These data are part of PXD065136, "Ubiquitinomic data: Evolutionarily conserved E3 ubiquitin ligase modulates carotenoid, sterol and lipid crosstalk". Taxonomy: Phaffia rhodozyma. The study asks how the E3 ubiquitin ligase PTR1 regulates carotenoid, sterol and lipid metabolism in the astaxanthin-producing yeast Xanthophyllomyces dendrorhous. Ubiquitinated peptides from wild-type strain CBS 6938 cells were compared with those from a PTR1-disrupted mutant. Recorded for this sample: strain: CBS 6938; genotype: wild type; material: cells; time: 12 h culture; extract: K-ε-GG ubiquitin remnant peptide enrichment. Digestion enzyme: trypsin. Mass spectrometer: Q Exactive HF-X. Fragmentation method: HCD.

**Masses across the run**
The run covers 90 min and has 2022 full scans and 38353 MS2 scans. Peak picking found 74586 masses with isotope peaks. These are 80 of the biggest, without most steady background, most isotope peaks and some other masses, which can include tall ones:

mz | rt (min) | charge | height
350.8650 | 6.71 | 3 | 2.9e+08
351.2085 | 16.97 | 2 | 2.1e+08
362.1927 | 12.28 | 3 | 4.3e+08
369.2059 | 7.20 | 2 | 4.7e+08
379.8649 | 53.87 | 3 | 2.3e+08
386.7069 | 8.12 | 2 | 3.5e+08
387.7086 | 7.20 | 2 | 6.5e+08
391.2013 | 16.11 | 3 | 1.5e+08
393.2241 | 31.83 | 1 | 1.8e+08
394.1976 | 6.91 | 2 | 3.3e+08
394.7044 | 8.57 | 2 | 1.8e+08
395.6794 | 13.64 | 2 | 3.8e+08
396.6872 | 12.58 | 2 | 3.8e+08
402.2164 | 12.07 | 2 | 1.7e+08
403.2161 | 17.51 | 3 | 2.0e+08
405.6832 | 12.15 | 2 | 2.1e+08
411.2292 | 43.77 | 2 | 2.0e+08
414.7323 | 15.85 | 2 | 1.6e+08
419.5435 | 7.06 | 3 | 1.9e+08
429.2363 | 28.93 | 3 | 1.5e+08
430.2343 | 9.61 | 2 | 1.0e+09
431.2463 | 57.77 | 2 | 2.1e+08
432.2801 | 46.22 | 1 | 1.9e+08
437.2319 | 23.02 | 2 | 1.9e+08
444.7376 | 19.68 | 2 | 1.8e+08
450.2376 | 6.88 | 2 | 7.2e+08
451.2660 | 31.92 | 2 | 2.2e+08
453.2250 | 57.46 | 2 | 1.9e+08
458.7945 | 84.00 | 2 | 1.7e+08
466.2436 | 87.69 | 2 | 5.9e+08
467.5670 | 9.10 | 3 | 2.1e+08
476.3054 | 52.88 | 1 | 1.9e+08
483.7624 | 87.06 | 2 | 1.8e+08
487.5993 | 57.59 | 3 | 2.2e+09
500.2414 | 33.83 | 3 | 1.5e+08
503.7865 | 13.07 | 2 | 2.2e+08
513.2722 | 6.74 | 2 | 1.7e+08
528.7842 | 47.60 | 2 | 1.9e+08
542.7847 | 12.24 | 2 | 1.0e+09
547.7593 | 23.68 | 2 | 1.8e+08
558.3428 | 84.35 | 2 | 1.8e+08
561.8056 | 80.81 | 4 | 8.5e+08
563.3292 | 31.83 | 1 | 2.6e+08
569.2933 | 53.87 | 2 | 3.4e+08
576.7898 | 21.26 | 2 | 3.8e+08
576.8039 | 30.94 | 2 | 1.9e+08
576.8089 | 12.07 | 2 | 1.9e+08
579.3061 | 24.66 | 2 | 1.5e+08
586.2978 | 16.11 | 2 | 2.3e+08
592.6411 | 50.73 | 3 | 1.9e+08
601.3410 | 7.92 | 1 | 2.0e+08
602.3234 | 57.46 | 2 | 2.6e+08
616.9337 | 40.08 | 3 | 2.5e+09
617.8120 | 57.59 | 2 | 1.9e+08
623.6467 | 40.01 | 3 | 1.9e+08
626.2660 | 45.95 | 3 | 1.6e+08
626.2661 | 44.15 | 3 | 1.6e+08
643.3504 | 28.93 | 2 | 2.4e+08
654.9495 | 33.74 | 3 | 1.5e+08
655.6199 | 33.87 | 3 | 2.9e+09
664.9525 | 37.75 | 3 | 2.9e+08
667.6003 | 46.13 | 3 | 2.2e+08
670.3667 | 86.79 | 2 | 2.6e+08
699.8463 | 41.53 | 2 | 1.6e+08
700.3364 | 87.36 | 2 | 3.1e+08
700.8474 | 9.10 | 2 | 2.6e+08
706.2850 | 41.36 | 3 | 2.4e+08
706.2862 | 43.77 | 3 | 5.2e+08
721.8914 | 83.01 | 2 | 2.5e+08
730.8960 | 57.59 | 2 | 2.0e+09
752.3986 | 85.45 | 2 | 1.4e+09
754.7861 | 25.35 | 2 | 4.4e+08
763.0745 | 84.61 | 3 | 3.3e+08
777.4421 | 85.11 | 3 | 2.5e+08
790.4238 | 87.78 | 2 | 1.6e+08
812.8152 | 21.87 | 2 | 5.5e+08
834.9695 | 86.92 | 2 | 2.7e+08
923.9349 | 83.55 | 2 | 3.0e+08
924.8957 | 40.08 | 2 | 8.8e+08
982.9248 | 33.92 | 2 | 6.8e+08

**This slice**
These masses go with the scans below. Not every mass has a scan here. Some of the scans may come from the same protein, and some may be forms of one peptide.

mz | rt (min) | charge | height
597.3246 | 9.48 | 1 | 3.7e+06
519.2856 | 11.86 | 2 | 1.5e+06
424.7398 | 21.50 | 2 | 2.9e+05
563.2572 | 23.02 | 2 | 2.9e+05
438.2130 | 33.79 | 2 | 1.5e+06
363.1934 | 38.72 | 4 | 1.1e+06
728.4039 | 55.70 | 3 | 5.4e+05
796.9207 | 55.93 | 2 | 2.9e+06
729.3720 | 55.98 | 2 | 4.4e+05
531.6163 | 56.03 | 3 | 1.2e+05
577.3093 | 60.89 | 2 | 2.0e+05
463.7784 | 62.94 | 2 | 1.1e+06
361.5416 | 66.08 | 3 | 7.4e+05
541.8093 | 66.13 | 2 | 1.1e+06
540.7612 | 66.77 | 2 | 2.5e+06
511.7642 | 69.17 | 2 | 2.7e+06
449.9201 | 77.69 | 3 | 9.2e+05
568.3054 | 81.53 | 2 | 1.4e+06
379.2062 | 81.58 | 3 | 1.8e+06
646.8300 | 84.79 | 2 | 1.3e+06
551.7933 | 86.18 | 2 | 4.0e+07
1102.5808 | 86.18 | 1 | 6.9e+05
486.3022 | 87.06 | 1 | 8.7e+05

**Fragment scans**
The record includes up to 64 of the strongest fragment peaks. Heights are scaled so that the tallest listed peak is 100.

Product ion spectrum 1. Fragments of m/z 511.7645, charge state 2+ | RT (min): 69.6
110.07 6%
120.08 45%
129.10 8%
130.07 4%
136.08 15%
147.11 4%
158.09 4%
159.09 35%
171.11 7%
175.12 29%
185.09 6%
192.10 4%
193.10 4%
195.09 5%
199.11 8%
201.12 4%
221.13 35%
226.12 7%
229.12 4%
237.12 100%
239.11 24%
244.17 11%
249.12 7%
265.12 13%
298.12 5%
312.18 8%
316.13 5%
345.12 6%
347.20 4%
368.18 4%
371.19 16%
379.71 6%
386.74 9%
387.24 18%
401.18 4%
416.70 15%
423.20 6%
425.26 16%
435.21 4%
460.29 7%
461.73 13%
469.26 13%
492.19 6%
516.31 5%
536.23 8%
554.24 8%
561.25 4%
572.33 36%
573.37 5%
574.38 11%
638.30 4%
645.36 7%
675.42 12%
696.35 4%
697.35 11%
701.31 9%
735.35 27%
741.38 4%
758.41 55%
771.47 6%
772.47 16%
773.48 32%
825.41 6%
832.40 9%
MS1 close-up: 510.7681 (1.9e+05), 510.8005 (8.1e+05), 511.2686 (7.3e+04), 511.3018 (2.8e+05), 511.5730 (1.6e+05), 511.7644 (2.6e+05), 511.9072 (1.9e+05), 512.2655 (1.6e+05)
Call: TYWFIHR
Match confidence: near certain, 98%
Lower-ranked matches: -
Assignments: {"237.12": "a2+", "758.41": "y5+", "120.08": "Imm-F", "572.33": "y4+", "159.09": "Imm-W", "175.12": "y1+", "425.26": "y3+", "371.19": "y5-NH3++", "136.08": "Imm-Y", "265.12": "b2+", "312.18": "y2+", "110.07": "Imm-H", "379.71": "y5++", "423.20": "a3+", "158.09": "y1-NH3+", "741.38": "y5-NH3+"}

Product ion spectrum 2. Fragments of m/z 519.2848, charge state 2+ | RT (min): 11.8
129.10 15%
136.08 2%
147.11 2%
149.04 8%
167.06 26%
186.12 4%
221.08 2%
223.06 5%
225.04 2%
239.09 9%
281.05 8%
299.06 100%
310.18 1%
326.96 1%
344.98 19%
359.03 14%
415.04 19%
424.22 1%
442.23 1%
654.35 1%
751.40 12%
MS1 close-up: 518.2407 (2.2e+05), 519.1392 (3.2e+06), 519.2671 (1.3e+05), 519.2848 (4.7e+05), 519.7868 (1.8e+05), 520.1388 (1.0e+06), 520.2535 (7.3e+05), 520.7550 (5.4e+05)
Call: TGKPSASVYK
Match confidence: very likely, 90%
Lower-ranked matches: -
Assignments: {"129.10": "y1-H2O+", "751.40": "y7+", "147.11": "y1+", "136.08": "Imm-Y", "310.18": "y2+", "654.35": "y6+"}

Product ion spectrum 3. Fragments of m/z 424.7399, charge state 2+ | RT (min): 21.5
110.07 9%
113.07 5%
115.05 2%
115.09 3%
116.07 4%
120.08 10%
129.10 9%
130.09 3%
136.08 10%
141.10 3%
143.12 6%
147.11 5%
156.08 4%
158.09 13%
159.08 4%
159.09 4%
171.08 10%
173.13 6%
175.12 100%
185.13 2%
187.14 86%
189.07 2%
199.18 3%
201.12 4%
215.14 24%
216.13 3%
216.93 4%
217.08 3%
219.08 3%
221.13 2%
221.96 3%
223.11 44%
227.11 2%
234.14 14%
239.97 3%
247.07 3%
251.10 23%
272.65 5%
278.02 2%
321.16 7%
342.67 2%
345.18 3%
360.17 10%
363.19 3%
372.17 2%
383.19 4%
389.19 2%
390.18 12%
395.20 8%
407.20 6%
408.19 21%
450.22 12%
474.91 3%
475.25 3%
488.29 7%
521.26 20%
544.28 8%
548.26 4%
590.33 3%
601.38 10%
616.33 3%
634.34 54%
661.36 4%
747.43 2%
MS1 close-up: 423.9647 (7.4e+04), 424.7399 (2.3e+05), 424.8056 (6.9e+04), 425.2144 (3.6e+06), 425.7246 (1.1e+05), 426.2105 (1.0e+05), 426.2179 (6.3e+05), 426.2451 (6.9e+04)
Call: TLLASESK
Match confidence: near certain, 99%
Lower-ranked matches: -
Assignments: {"187.14": "a2+", "634.34": "y6+", "215.14": "b2+", "521.26": "y5+", "234.14": "y2+", "450.22": "y4+", "129.10": "y1-H2O+", "147.11": "y1+", "616.33": "y6-H2O+", "345.18": "y3-H2O+", "216.13": "y2-H2O+", "130.09": "y1-NH3+", "363.19": "y3+", "747.43": "y7+"}

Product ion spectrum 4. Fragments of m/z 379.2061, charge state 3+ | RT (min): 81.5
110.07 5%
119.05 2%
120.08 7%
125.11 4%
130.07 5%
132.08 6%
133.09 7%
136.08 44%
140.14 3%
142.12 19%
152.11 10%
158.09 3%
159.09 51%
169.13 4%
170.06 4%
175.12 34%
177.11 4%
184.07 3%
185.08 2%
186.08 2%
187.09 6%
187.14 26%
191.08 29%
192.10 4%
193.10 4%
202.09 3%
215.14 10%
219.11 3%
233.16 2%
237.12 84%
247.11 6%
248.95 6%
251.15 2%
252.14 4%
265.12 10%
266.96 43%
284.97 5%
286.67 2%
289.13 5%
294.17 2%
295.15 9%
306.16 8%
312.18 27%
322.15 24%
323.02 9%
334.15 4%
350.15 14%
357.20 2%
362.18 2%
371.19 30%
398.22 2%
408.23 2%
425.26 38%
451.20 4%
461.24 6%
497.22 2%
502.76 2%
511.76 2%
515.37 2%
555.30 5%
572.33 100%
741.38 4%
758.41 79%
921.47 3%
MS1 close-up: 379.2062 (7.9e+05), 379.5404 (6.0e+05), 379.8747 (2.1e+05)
Relative to scan 1, the neutral mass is about 113.08 Da heavier. The peaks in common include scan 1's y1+, y2+, y3+, y4+ and y5+.
Call: LTYWFIHR
Match confidence: near certain, 99%
Lower-ranked matches: -
Assignments: {"572.33": "y4+", "237.12": "int(TY-CO)", "758.41": "y5+", "159.09": "Imm-W", "136.08": "Imm-Y", "425.26": "y3+", "175.12": "y1+", "371.19": "y5-NH3++", "312.18": "y2+", "187.14": "a2+", "322.15": "int(YW-CO)", "350.15": "int(YW)", "215.14": "b2+", "265.12": "int(TY)", "295.15": "y2-NH3+", "306.16": "int(WF-CO)", "120.08": "Imm-F", "461.24": "y6++", "247.11": "int(TY-H2O)", "555.30": "y4-NH3+", "110.07": "Imm-H", "741.38": "y5-NH3+", "334.15": "int(WF)", "451.20": "int(TYW)", "921.47": "y6+", "158.09": "y1-NH3+", "408.23": "y3-NH3+", "286.67": "y4++", "294.17": "y2-H2O+", "251.15": "int(IH)", "398.22": "int(FIH)", "497.22": "int(YWF)", "511.76": "y7++", "502.76": "y7-H2O++"}

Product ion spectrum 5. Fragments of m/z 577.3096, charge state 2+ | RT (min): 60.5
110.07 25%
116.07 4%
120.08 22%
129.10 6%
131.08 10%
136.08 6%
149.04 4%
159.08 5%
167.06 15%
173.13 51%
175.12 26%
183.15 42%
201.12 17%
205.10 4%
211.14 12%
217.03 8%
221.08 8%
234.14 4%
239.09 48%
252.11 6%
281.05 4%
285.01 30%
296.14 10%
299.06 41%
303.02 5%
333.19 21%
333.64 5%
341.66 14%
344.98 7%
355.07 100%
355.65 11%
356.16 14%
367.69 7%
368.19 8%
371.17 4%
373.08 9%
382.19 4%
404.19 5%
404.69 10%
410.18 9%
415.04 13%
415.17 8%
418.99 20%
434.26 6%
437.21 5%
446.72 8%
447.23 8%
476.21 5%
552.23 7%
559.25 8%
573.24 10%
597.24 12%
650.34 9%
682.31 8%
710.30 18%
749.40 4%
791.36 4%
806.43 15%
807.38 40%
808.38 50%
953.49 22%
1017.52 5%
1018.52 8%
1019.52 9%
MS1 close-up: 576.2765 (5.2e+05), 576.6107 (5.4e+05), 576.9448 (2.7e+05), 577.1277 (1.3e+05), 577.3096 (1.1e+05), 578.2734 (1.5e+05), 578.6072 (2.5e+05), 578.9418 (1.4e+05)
Call: TVFGVTDSISK
Match confidence: near certain, 99%
Lower-ranked matches: -
Assignments: {"173.13": "a2+", "953.49": "y9+", "120.08": "Imm-F", "201.12": "b2+", "806.43": "y8+", "650.34": "y6+", "434.26": "y4+", "129.10": "y1-H2O+", "234.14": "y2+", "749.40": "y7+"}
Further peaks fit a co-eluting peptide: SAHNYHPLPIC[+57.0215]FDR (3+), giving b2+ 159.08, y1+ 175.12, b3+ 296.14, b4+ 410.18, y3+ 437.21, b5+ 573.24, y4+ 597.24, b6+ 710.30, y6+ 807.38, y8+ 1017.52

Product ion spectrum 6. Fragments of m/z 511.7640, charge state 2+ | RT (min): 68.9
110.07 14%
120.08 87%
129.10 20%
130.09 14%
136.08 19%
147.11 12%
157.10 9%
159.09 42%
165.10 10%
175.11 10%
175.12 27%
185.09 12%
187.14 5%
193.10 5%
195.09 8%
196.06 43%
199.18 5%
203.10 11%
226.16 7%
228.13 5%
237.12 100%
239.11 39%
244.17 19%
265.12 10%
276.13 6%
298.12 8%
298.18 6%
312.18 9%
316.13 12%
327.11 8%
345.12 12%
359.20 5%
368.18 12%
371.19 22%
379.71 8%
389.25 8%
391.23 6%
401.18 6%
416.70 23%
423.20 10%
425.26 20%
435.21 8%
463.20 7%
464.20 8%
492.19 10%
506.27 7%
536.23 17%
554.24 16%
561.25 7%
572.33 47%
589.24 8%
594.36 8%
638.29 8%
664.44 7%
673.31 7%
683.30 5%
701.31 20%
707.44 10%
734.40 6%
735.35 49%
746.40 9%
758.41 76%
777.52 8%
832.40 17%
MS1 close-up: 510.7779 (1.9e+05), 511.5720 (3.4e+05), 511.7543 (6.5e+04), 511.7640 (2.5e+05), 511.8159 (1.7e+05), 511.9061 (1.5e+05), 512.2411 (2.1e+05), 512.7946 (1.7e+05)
Same precursor as scan 1. Shared peaks include that scan's b2+, y1+, y2+, y3+, y4+, y5+ and y5++.
Call: TYWFIHR
Match confidence: very likely, 95%
Lower-ranked matches: -
Assignments: {"237.12": "a2+", "120.08": "Imm-F", "758.41": "y5+", "572.33": "y4+", "159.09": "Imm-W", "175.12": "y1+", "371.19": "y5-NH3++", "425.26": "y3+", "136.08": "Imm-Y", "110.07": "Imm-H", "265.12": "b2+", "423.20": "a3+", "312.18": "y2+", "379.71": "y5++"}

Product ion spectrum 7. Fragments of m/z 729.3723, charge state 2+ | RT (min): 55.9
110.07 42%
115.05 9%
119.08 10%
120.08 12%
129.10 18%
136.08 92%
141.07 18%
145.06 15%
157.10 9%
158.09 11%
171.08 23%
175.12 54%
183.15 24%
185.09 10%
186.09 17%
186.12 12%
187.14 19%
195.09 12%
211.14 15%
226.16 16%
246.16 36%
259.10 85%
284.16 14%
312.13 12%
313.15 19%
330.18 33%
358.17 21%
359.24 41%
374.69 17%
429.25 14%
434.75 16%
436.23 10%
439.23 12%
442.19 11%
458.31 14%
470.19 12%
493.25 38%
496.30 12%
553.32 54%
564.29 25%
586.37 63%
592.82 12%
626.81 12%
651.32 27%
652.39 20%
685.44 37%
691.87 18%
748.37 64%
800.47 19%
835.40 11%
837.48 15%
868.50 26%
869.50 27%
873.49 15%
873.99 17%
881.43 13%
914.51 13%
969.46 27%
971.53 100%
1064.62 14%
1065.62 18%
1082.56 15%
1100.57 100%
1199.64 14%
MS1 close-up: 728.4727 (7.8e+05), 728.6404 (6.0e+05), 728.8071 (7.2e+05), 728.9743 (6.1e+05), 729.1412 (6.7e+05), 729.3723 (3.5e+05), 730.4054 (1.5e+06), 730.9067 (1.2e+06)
Call: SGNVEGNDVGAVLAR
Match confidence: near certain, 99%
Lower-ranked matches: -
Assignments: {"1100.57": "y11+", "971.53": "y10+", "259.10": "b3+", "586.37": "y6+", "175.12": "y1+", "359.24": "y3+", "685.44": "y7+", "246.16": "y2+", "330.18": "a4+", "358.17": "b4+", "800.47": "y8+", "145.06": "b2+", "1082.56": "y11-H2O+", "458.31": "y4+", "1199.64": "y12+", "914.51": "y9+", "470.19": "b5-NH3+", "158.09": "y1-NH3+"}

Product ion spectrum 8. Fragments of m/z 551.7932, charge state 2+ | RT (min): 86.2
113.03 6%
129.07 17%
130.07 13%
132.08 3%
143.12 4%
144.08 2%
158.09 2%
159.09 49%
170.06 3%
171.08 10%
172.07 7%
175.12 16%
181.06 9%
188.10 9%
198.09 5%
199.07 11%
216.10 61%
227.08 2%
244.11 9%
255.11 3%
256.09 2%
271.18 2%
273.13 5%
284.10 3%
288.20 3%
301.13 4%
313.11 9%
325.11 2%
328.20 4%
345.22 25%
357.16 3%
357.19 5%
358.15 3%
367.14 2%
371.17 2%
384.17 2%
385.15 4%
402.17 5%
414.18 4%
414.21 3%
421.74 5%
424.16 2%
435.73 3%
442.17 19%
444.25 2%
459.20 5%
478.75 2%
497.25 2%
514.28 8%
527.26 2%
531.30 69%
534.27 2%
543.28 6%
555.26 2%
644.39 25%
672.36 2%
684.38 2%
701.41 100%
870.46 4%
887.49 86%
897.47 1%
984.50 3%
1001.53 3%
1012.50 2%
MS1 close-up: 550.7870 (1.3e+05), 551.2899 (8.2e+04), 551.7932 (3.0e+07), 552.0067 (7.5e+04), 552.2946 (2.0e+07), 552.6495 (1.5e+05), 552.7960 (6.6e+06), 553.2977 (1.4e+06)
Call: TNWGIWGIR
Match confidence: near certain, 99%
Lower-ranked matches: -
Assignments: {"701.41": "y6+", "887.49": "y7+", "531.30": "y4+", "216.10": "b2+", "159.09": "Imm-W", "644.39": "y5+", "345.22": "y3+", "442.17": "b4-NH3+", "175.12": "y1+", "199.07": "b2-NH3+", "244.11": "int(WG)", "188.10": "a2+", "514.28": "y4-NH3+", "543.28": "p-NH3++", "198.09": "b2-H2O+", "459.20": "b4+", "402.17": "b3+", "273.13": "int(NW-CO)", "357.19": "int(WGI)", "385.15": "b3-NH3+", "328.20": "y3-NH3+", "301.13": "int(NW)", "870.46": "y7-NH3+", "288.20": "y2+", "414.21": "int(GIWG)", "435.73": "y7-NH3++", "1001.53": "y8+", "984.50": "y8-NH3+", "358.15": "int(NWG)", "158.09": "y1-NH3+", "555.26": "b5-NH3+", "384.17": "b3-H2O+", "271.18": "y2-NH3+", "684.38": "y6-NH3+", "444.25": "y7++"}

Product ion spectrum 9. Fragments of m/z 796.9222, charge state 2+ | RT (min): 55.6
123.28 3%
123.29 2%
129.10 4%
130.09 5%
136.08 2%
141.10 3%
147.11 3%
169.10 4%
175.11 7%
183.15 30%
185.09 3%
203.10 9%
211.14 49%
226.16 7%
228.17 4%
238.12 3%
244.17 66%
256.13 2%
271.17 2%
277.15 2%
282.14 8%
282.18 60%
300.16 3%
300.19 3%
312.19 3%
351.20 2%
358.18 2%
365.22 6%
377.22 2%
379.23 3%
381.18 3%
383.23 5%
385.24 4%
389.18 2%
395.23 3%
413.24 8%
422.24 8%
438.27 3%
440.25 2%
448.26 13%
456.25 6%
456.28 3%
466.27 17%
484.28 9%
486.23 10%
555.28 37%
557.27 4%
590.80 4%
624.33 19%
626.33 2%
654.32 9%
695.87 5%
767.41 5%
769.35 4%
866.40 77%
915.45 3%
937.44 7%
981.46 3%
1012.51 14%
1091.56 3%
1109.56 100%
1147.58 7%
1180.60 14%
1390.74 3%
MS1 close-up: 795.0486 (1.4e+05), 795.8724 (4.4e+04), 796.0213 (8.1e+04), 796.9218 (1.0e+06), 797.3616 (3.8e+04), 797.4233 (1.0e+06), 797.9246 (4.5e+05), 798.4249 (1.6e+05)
Call: TTPLAPPYQPAPDPK
Match confidence: near certain, 99%
Lower-ranked matches: -
Assignments: {"1109.56": "y10+", "244.17": "y2+", "282.18": "int(PLA)", "211.14": "int(PL)", "555.28": "y10++", "183.15": "int(PL-CO)", "624.33": "y6+", "466.27": "b5-H2O+", "1180.60": "y11+", "1012.51": "y9+", "486.23": "int(PPYQ)", "654.32": "int(PPYQPA)", "484.28": "b5+", "203.10": "b2+", "282.14": "b3-H2O+", "413.24": "b4+", "175.11": "a2+", "226.16": "y2-H2O+", "456.25": "y4+", "383.23": "int(TPLA)", "695.87": "y13++", "130.09": "y1-NH3+", "557.27": "int(PYQPA)", "129.10": "y1-H2O+", "590.80": "y11++", "385.24": "a4+", "169.10": "int(AP)", "456.28": "a5+", "1091.56": "y10-H2O+", "1390.74": "y13+", "381.18": "int(PAPD)", "312.19": "int(TPL)", "147.11": "y1+", "300.16": "b3+", "915.45": "y8+", "395.23": "b4-H2O+", "379.23": "int(PLAP)", "185.09": "b2-H2O+", "141.10": "int(AP-CO)", "358.18": "int(PPY)", "136.08": "Imm-Y", "389.18": "int(PYQ)"}

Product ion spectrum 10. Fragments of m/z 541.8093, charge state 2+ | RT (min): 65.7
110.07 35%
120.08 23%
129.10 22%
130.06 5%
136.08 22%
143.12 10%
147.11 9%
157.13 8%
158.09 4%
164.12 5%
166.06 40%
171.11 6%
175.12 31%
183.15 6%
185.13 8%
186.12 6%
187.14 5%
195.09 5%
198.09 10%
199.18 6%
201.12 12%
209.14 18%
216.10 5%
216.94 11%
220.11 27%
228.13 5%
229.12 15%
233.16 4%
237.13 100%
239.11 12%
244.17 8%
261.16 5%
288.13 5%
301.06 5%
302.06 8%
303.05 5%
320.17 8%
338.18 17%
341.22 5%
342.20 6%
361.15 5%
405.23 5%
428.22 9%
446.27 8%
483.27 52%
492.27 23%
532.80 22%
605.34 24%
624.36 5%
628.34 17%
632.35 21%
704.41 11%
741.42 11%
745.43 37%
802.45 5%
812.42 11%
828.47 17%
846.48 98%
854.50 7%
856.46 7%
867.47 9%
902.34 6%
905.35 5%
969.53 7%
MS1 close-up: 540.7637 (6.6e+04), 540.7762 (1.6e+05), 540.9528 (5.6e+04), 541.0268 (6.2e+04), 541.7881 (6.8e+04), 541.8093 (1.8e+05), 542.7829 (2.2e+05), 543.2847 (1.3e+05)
Call: VHTLWSALR
Match confidence: near certain, 99%
Lower-ranked matches: -
Assignments: {"237.13": "b2+", "846.48": "y7+", "483.27": "y8-H2O++", "745.43": "y6+", "110.07": "Imm-H", "175.12": "y1+", "492.27": "y8++", "532.80": "p-H2O++", "632.35": "y5+", "209.14": "a2+", "338.18": "b3+", "828.47": "y7-H2O+", "239.11": "int(HT)", "320.17": "b3-H2O+", "446.27": "y4+", "185.13": "int(AL)", "157.13": "int(AL-CO)", "158.09": "y1-NH3+"}

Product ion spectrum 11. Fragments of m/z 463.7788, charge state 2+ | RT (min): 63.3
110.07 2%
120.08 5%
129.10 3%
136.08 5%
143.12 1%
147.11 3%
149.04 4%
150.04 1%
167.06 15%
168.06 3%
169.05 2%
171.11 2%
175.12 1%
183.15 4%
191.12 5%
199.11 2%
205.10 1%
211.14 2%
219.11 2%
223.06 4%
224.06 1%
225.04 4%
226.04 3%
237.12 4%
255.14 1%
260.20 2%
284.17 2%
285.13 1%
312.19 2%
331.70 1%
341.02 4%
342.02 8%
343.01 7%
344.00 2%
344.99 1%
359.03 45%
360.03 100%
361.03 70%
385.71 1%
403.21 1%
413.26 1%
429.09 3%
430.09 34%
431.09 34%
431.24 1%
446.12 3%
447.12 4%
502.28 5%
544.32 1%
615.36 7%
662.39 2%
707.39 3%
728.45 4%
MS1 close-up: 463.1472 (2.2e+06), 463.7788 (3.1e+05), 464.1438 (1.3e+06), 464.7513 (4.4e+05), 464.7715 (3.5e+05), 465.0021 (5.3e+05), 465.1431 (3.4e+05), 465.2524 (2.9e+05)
Call: TPIIVMPR
Match confidence: very likely, 90%
Lower-ranked matches: -
Assignments: {"615.36": "y5+", "502.28": "y4+", "728.45": "y6+", "171.11": "a2+", "199.11": "b2+", "312.19": "b3+", "403.21": "y3+", "175.12": "y1+", "413.26": "y7++", "255.14": "y2-NH3+"}

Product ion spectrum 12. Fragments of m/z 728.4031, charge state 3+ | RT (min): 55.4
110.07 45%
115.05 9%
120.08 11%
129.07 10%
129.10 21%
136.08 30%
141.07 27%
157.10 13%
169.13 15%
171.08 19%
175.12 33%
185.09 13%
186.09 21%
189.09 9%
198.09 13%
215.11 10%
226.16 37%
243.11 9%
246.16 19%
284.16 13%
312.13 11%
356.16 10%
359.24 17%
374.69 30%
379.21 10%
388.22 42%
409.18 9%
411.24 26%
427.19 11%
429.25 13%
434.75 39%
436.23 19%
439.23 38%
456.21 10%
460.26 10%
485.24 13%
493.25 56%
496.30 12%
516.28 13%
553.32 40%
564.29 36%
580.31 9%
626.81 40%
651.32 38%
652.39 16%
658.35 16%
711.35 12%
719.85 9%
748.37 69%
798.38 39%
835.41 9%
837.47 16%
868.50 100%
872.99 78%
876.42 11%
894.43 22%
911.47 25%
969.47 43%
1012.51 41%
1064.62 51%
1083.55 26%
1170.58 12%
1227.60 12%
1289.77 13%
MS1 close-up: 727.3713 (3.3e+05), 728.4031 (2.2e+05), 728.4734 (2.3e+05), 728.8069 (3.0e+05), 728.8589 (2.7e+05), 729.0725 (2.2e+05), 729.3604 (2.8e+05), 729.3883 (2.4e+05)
Call: STLHPEQTPKPVPGLNNVVR
Match confidence: very likely, 90%
Lower-ranked matches: -
Assignments: {"868.50": "y8+", "872.99": "y16++", "1064.62": "y10+", "110.07": "Imm-H", "434.75": "y8++", "439.23": "b4+", "175.12": "y1+", "411.24": "a4+", "894.43": "b8+", "171.08": "b2-H2O+", "658.35": "b12++", "284.16": "b3-H2O+", "1289.77": "y12+", "876.42": "b8-H2O+", "456.21": "int(PEQT)", "189.09": "b2+"}

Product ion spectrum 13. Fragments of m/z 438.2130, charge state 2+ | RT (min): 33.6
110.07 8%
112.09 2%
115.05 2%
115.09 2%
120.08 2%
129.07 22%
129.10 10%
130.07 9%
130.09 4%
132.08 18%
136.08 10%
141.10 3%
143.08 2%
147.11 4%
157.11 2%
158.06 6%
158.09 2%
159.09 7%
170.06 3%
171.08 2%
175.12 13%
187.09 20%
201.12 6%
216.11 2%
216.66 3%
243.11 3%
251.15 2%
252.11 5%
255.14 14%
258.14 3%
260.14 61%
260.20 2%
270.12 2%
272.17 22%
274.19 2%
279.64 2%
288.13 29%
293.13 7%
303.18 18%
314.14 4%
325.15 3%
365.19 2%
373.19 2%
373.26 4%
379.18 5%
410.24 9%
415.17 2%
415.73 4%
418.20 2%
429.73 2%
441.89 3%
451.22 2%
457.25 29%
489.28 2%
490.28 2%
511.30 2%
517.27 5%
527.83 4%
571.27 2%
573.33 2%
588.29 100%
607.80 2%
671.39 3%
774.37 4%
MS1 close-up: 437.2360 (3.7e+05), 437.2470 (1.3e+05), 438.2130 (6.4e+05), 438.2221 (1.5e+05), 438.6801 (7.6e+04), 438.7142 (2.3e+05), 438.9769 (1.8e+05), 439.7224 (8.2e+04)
Call: TWMGQPR
Match confidence: near certain, 98%
Lower-ranked matches: -
Assignments: {"588.29": "y5+", "260.14": "a2+", "457.25": "y4+", "288.13": "b2+", "272.17": "y2+", "255.14": "y2-NH3+", "175.12": "y1+", "159.09": "Imm-W", "379.18": "y6-NH3++", "774.37": "y6+", "157.11": "y1-H2O+", "270.12": "b2-H2O+", "158.09": "y1-NH3+", "571.27": "y5-NH3+", "112.09": "Imm-R-NH3"}

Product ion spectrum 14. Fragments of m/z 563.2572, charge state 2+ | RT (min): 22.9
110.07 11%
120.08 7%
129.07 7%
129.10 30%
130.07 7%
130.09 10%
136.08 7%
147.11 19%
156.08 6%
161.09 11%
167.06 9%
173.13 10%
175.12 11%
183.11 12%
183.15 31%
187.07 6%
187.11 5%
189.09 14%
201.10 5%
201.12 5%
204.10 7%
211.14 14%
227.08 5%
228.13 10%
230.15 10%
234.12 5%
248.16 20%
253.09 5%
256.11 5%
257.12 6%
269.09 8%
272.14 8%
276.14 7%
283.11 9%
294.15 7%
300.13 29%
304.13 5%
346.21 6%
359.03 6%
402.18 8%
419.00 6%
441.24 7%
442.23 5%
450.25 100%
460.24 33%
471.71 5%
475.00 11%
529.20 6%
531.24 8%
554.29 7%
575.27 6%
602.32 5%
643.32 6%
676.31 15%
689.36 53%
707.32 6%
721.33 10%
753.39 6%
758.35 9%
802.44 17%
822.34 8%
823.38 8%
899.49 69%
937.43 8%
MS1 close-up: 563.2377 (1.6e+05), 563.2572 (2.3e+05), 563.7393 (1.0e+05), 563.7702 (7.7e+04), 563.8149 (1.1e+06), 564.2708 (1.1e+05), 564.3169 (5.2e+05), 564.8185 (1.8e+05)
Call: TSNFTDPDTK
Match confidence: near certain, 99%
Lower-ranked matches: -
Assignments: {"460.24": "y4+", "129.10": "y1-H2O+", "248.16": "y2+", "147.11": "y1+", "676.31": "y6+", "189.09": "b2+", "161.09": "a2+", "130.09": "y1-NH3+", "230.15": "y2-H2O+", "823.38": "y7+", "937.43": "y8+", "120.08": "Imm-F", "575.27": "y5+", "442.23": "y4-H2O+"}
Further peaks fit a co-eluting peptide: GAVPLSQQAQK (2+), giving b2+ 129.07, b3+ 228.13, y3+ 346.21, y5+ 602.32, y6+ 689.36, y7+ 802.44, y8+ 899.49

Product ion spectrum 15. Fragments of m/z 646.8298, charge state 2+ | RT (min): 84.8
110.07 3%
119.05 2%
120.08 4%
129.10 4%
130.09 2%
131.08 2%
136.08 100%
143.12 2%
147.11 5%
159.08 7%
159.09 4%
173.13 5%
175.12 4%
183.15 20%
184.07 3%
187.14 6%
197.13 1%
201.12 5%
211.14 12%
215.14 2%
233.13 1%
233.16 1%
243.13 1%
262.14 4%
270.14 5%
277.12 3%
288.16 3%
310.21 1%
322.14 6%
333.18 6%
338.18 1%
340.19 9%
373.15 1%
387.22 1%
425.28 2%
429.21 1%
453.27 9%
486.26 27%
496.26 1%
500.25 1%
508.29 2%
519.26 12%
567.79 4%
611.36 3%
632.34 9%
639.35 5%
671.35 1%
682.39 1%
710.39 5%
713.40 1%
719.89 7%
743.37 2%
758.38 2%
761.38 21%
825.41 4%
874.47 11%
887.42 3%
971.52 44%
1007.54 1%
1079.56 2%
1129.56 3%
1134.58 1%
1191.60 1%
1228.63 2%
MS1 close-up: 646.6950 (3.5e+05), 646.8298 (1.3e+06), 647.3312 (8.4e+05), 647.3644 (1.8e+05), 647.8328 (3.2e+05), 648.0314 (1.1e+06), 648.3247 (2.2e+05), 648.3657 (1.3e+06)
Call: TGYPIELWADK
Match confidence: near certain, 99%
Lower-ranked matches: -
Assignments: {"136.08": "Imm-Y", "971.52": "y8+", "486.26": "y8++", "761.38": "y6+", "183.15": "int(PI-CO)", "519.26": "y4+", "211.14": "int(PI)", "874.47": "y7+", "453.27": "int(PIEL)", "340.19": "int(PIE)", "632.34": "y5+", "159.08": "b2+", "322.14": "b3+", "333.18": "y3+", "639.35": "int(PIELW)", "710.39": "int(PIELWA)", "147.11": "y1+", "129.10": "y1-H2O+", "262.14": "y2+", "159.09": "Imm-W", "567.79": "y9++", "131.08": "a2+", "743.37": "y6-H2O+", "130.09": "y1-NH3+", "215.14": "int(IE-CO)", "1134.58": "y9+", "429.21": "int(ELW)", "373.15": "int(WAD)", "243.13": "int(IE)", "500.25": "int(ELWA)", "1191.60": "y10+"}

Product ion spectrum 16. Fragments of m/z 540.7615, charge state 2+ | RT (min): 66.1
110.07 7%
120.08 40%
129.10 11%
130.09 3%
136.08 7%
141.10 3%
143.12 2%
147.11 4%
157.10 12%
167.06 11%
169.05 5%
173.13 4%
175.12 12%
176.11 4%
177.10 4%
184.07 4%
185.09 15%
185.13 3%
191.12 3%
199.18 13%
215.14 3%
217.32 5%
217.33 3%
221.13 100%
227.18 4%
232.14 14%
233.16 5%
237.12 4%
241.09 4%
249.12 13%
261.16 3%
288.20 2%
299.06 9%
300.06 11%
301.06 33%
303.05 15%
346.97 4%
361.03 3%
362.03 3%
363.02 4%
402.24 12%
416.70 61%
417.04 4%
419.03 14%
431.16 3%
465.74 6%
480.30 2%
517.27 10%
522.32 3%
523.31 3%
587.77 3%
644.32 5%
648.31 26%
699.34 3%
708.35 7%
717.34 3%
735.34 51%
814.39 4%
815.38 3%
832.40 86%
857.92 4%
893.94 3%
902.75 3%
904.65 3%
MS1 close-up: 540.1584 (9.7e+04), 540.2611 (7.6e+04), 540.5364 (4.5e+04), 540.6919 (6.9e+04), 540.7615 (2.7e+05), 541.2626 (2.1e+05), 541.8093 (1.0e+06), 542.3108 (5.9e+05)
Call: TFPSMDNLR
Match confidence: near certain, 99%
Lower-ranked matches: -
Assignments: {"221.13": "a2+", "832.40": "y7+", "416.70": "y7++", "735.34": "y6+", "120.08": "Imm-F", "648.31": "y5+", "185.09": "int(PS)", "249.12": "b2+", "402.24": "y3+", "175.12": "y1+", "157.10": "int(PS-CO)", "517.27": "y4+", "814.39": "y7-H2O+", "431.16": "int(PSMD)", "717.34": "y6-H2O+", "288.20": "y2+"}

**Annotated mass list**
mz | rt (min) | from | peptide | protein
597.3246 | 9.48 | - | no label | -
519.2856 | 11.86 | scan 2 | TGKPSASVYK | Vacuolar protein sorting-associated protein (A0A0F7SW52)
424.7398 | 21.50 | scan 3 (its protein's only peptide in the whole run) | TLLASESK | E3 ubiquitin protein ligase (A0A0F7SIT1) (rests on one peptide)
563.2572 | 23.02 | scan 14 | TSNFTDPDTK | Vacuolar protein sorting-associated protein (A0A0F7SW52)
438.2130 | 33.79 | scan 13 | TWMGQPR | Vacuolar protein sorting-associated protein (A0A0F7SW52)
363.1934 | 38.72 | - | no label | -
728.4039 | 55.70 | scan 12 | STLHPEQTPKPVPGLNNVVR | Uncharacterized protein (A0A0F7SL74)
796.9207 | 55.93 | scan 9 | TTPLAPPYQPAPDPK | Uncharacterized protein (A0A0F7SL74)
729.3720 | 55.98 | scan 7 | SGNVEGNDVGAVLAR | MICOS complex subunit MIC60 (A0A0F7SIR0)
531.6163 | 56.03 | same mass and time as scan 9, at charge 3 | TTPLAPPYQPAPDPK | Uncharacterized protein (A0A0F7SL74)
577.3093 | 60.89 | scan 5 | TVFGVTDSISK | Vacuolar protein sorting-associated protein (A0A0F7SW52)
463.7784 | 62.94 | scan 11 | TPIIVMPR | Vacuolar protein sorting-associated protein (A0A0F7SW52)
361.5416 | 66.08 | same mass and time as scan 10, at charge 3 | VHTLWSALR | MICOS complex subunit MIC60 (A0A0F7SIR0)
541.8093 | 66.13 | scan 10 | VHTLWSALR | MICOS complex subunit MIC60 (A0A0F7SIR0)
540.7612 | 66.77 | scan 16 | TFPSMDNLR | Uncharacterized protein (A0A0F7SL74)
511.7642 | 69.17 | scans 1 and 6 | TYWFIHR | MICOS complex subunit MIC60 (A0A0F7SIR0)
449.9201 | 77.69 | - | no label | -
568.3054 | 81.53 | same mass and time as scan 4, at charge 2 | LTYWFIHR | MICOS complex subunit MIC60 (A0A0F7SIR0)
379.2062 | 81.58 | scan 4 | LTYWFIHR | MICOS complex subunit MIC60 (A0A0F7SIR0)
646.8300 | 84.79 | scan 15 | TGYPIELWADK | Vacuolar protein sorting-associated protein (A0A0F7SW52)
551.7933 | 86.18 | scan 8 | TNWGIWGIR | Uncharacterized protein (A0A0F7SL74)
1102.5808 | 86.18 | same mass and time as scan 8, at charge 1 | TNWGIWGIR | Uncharacterized protein (A0A0F7SL74)
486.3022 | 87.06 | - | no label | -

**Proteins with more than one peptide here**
- Scans 1, 4, 6, 7 and 10: 4 peptides of MICOS complex subunit MIC60 (A0A0F7SIR0, Phaffia rhodozyma). These scans cover residues 757-765, 820-827 and 863-877 of its 938 residues.
- Scans 2, 5, 11, 13, 14 and 15: 6 peptides of Vacuolar protein sorting-associated protein (A0A0F7SW52, Phaffia rhodozyma). These scans cover residues 1260-1267, 1342-1351, 1920-1930, 2045-2054, 2271-2277 and 2929-2939 of its 3189 residues.
- Scans 8, 9, 12 and 16: 4 peptides of Uncharacterized protein (A0A0F7SL74, Phaffia rhodozyma). These scans cover residues 69-83, 205-213, 258-277 and 647-655 of its 679 residues.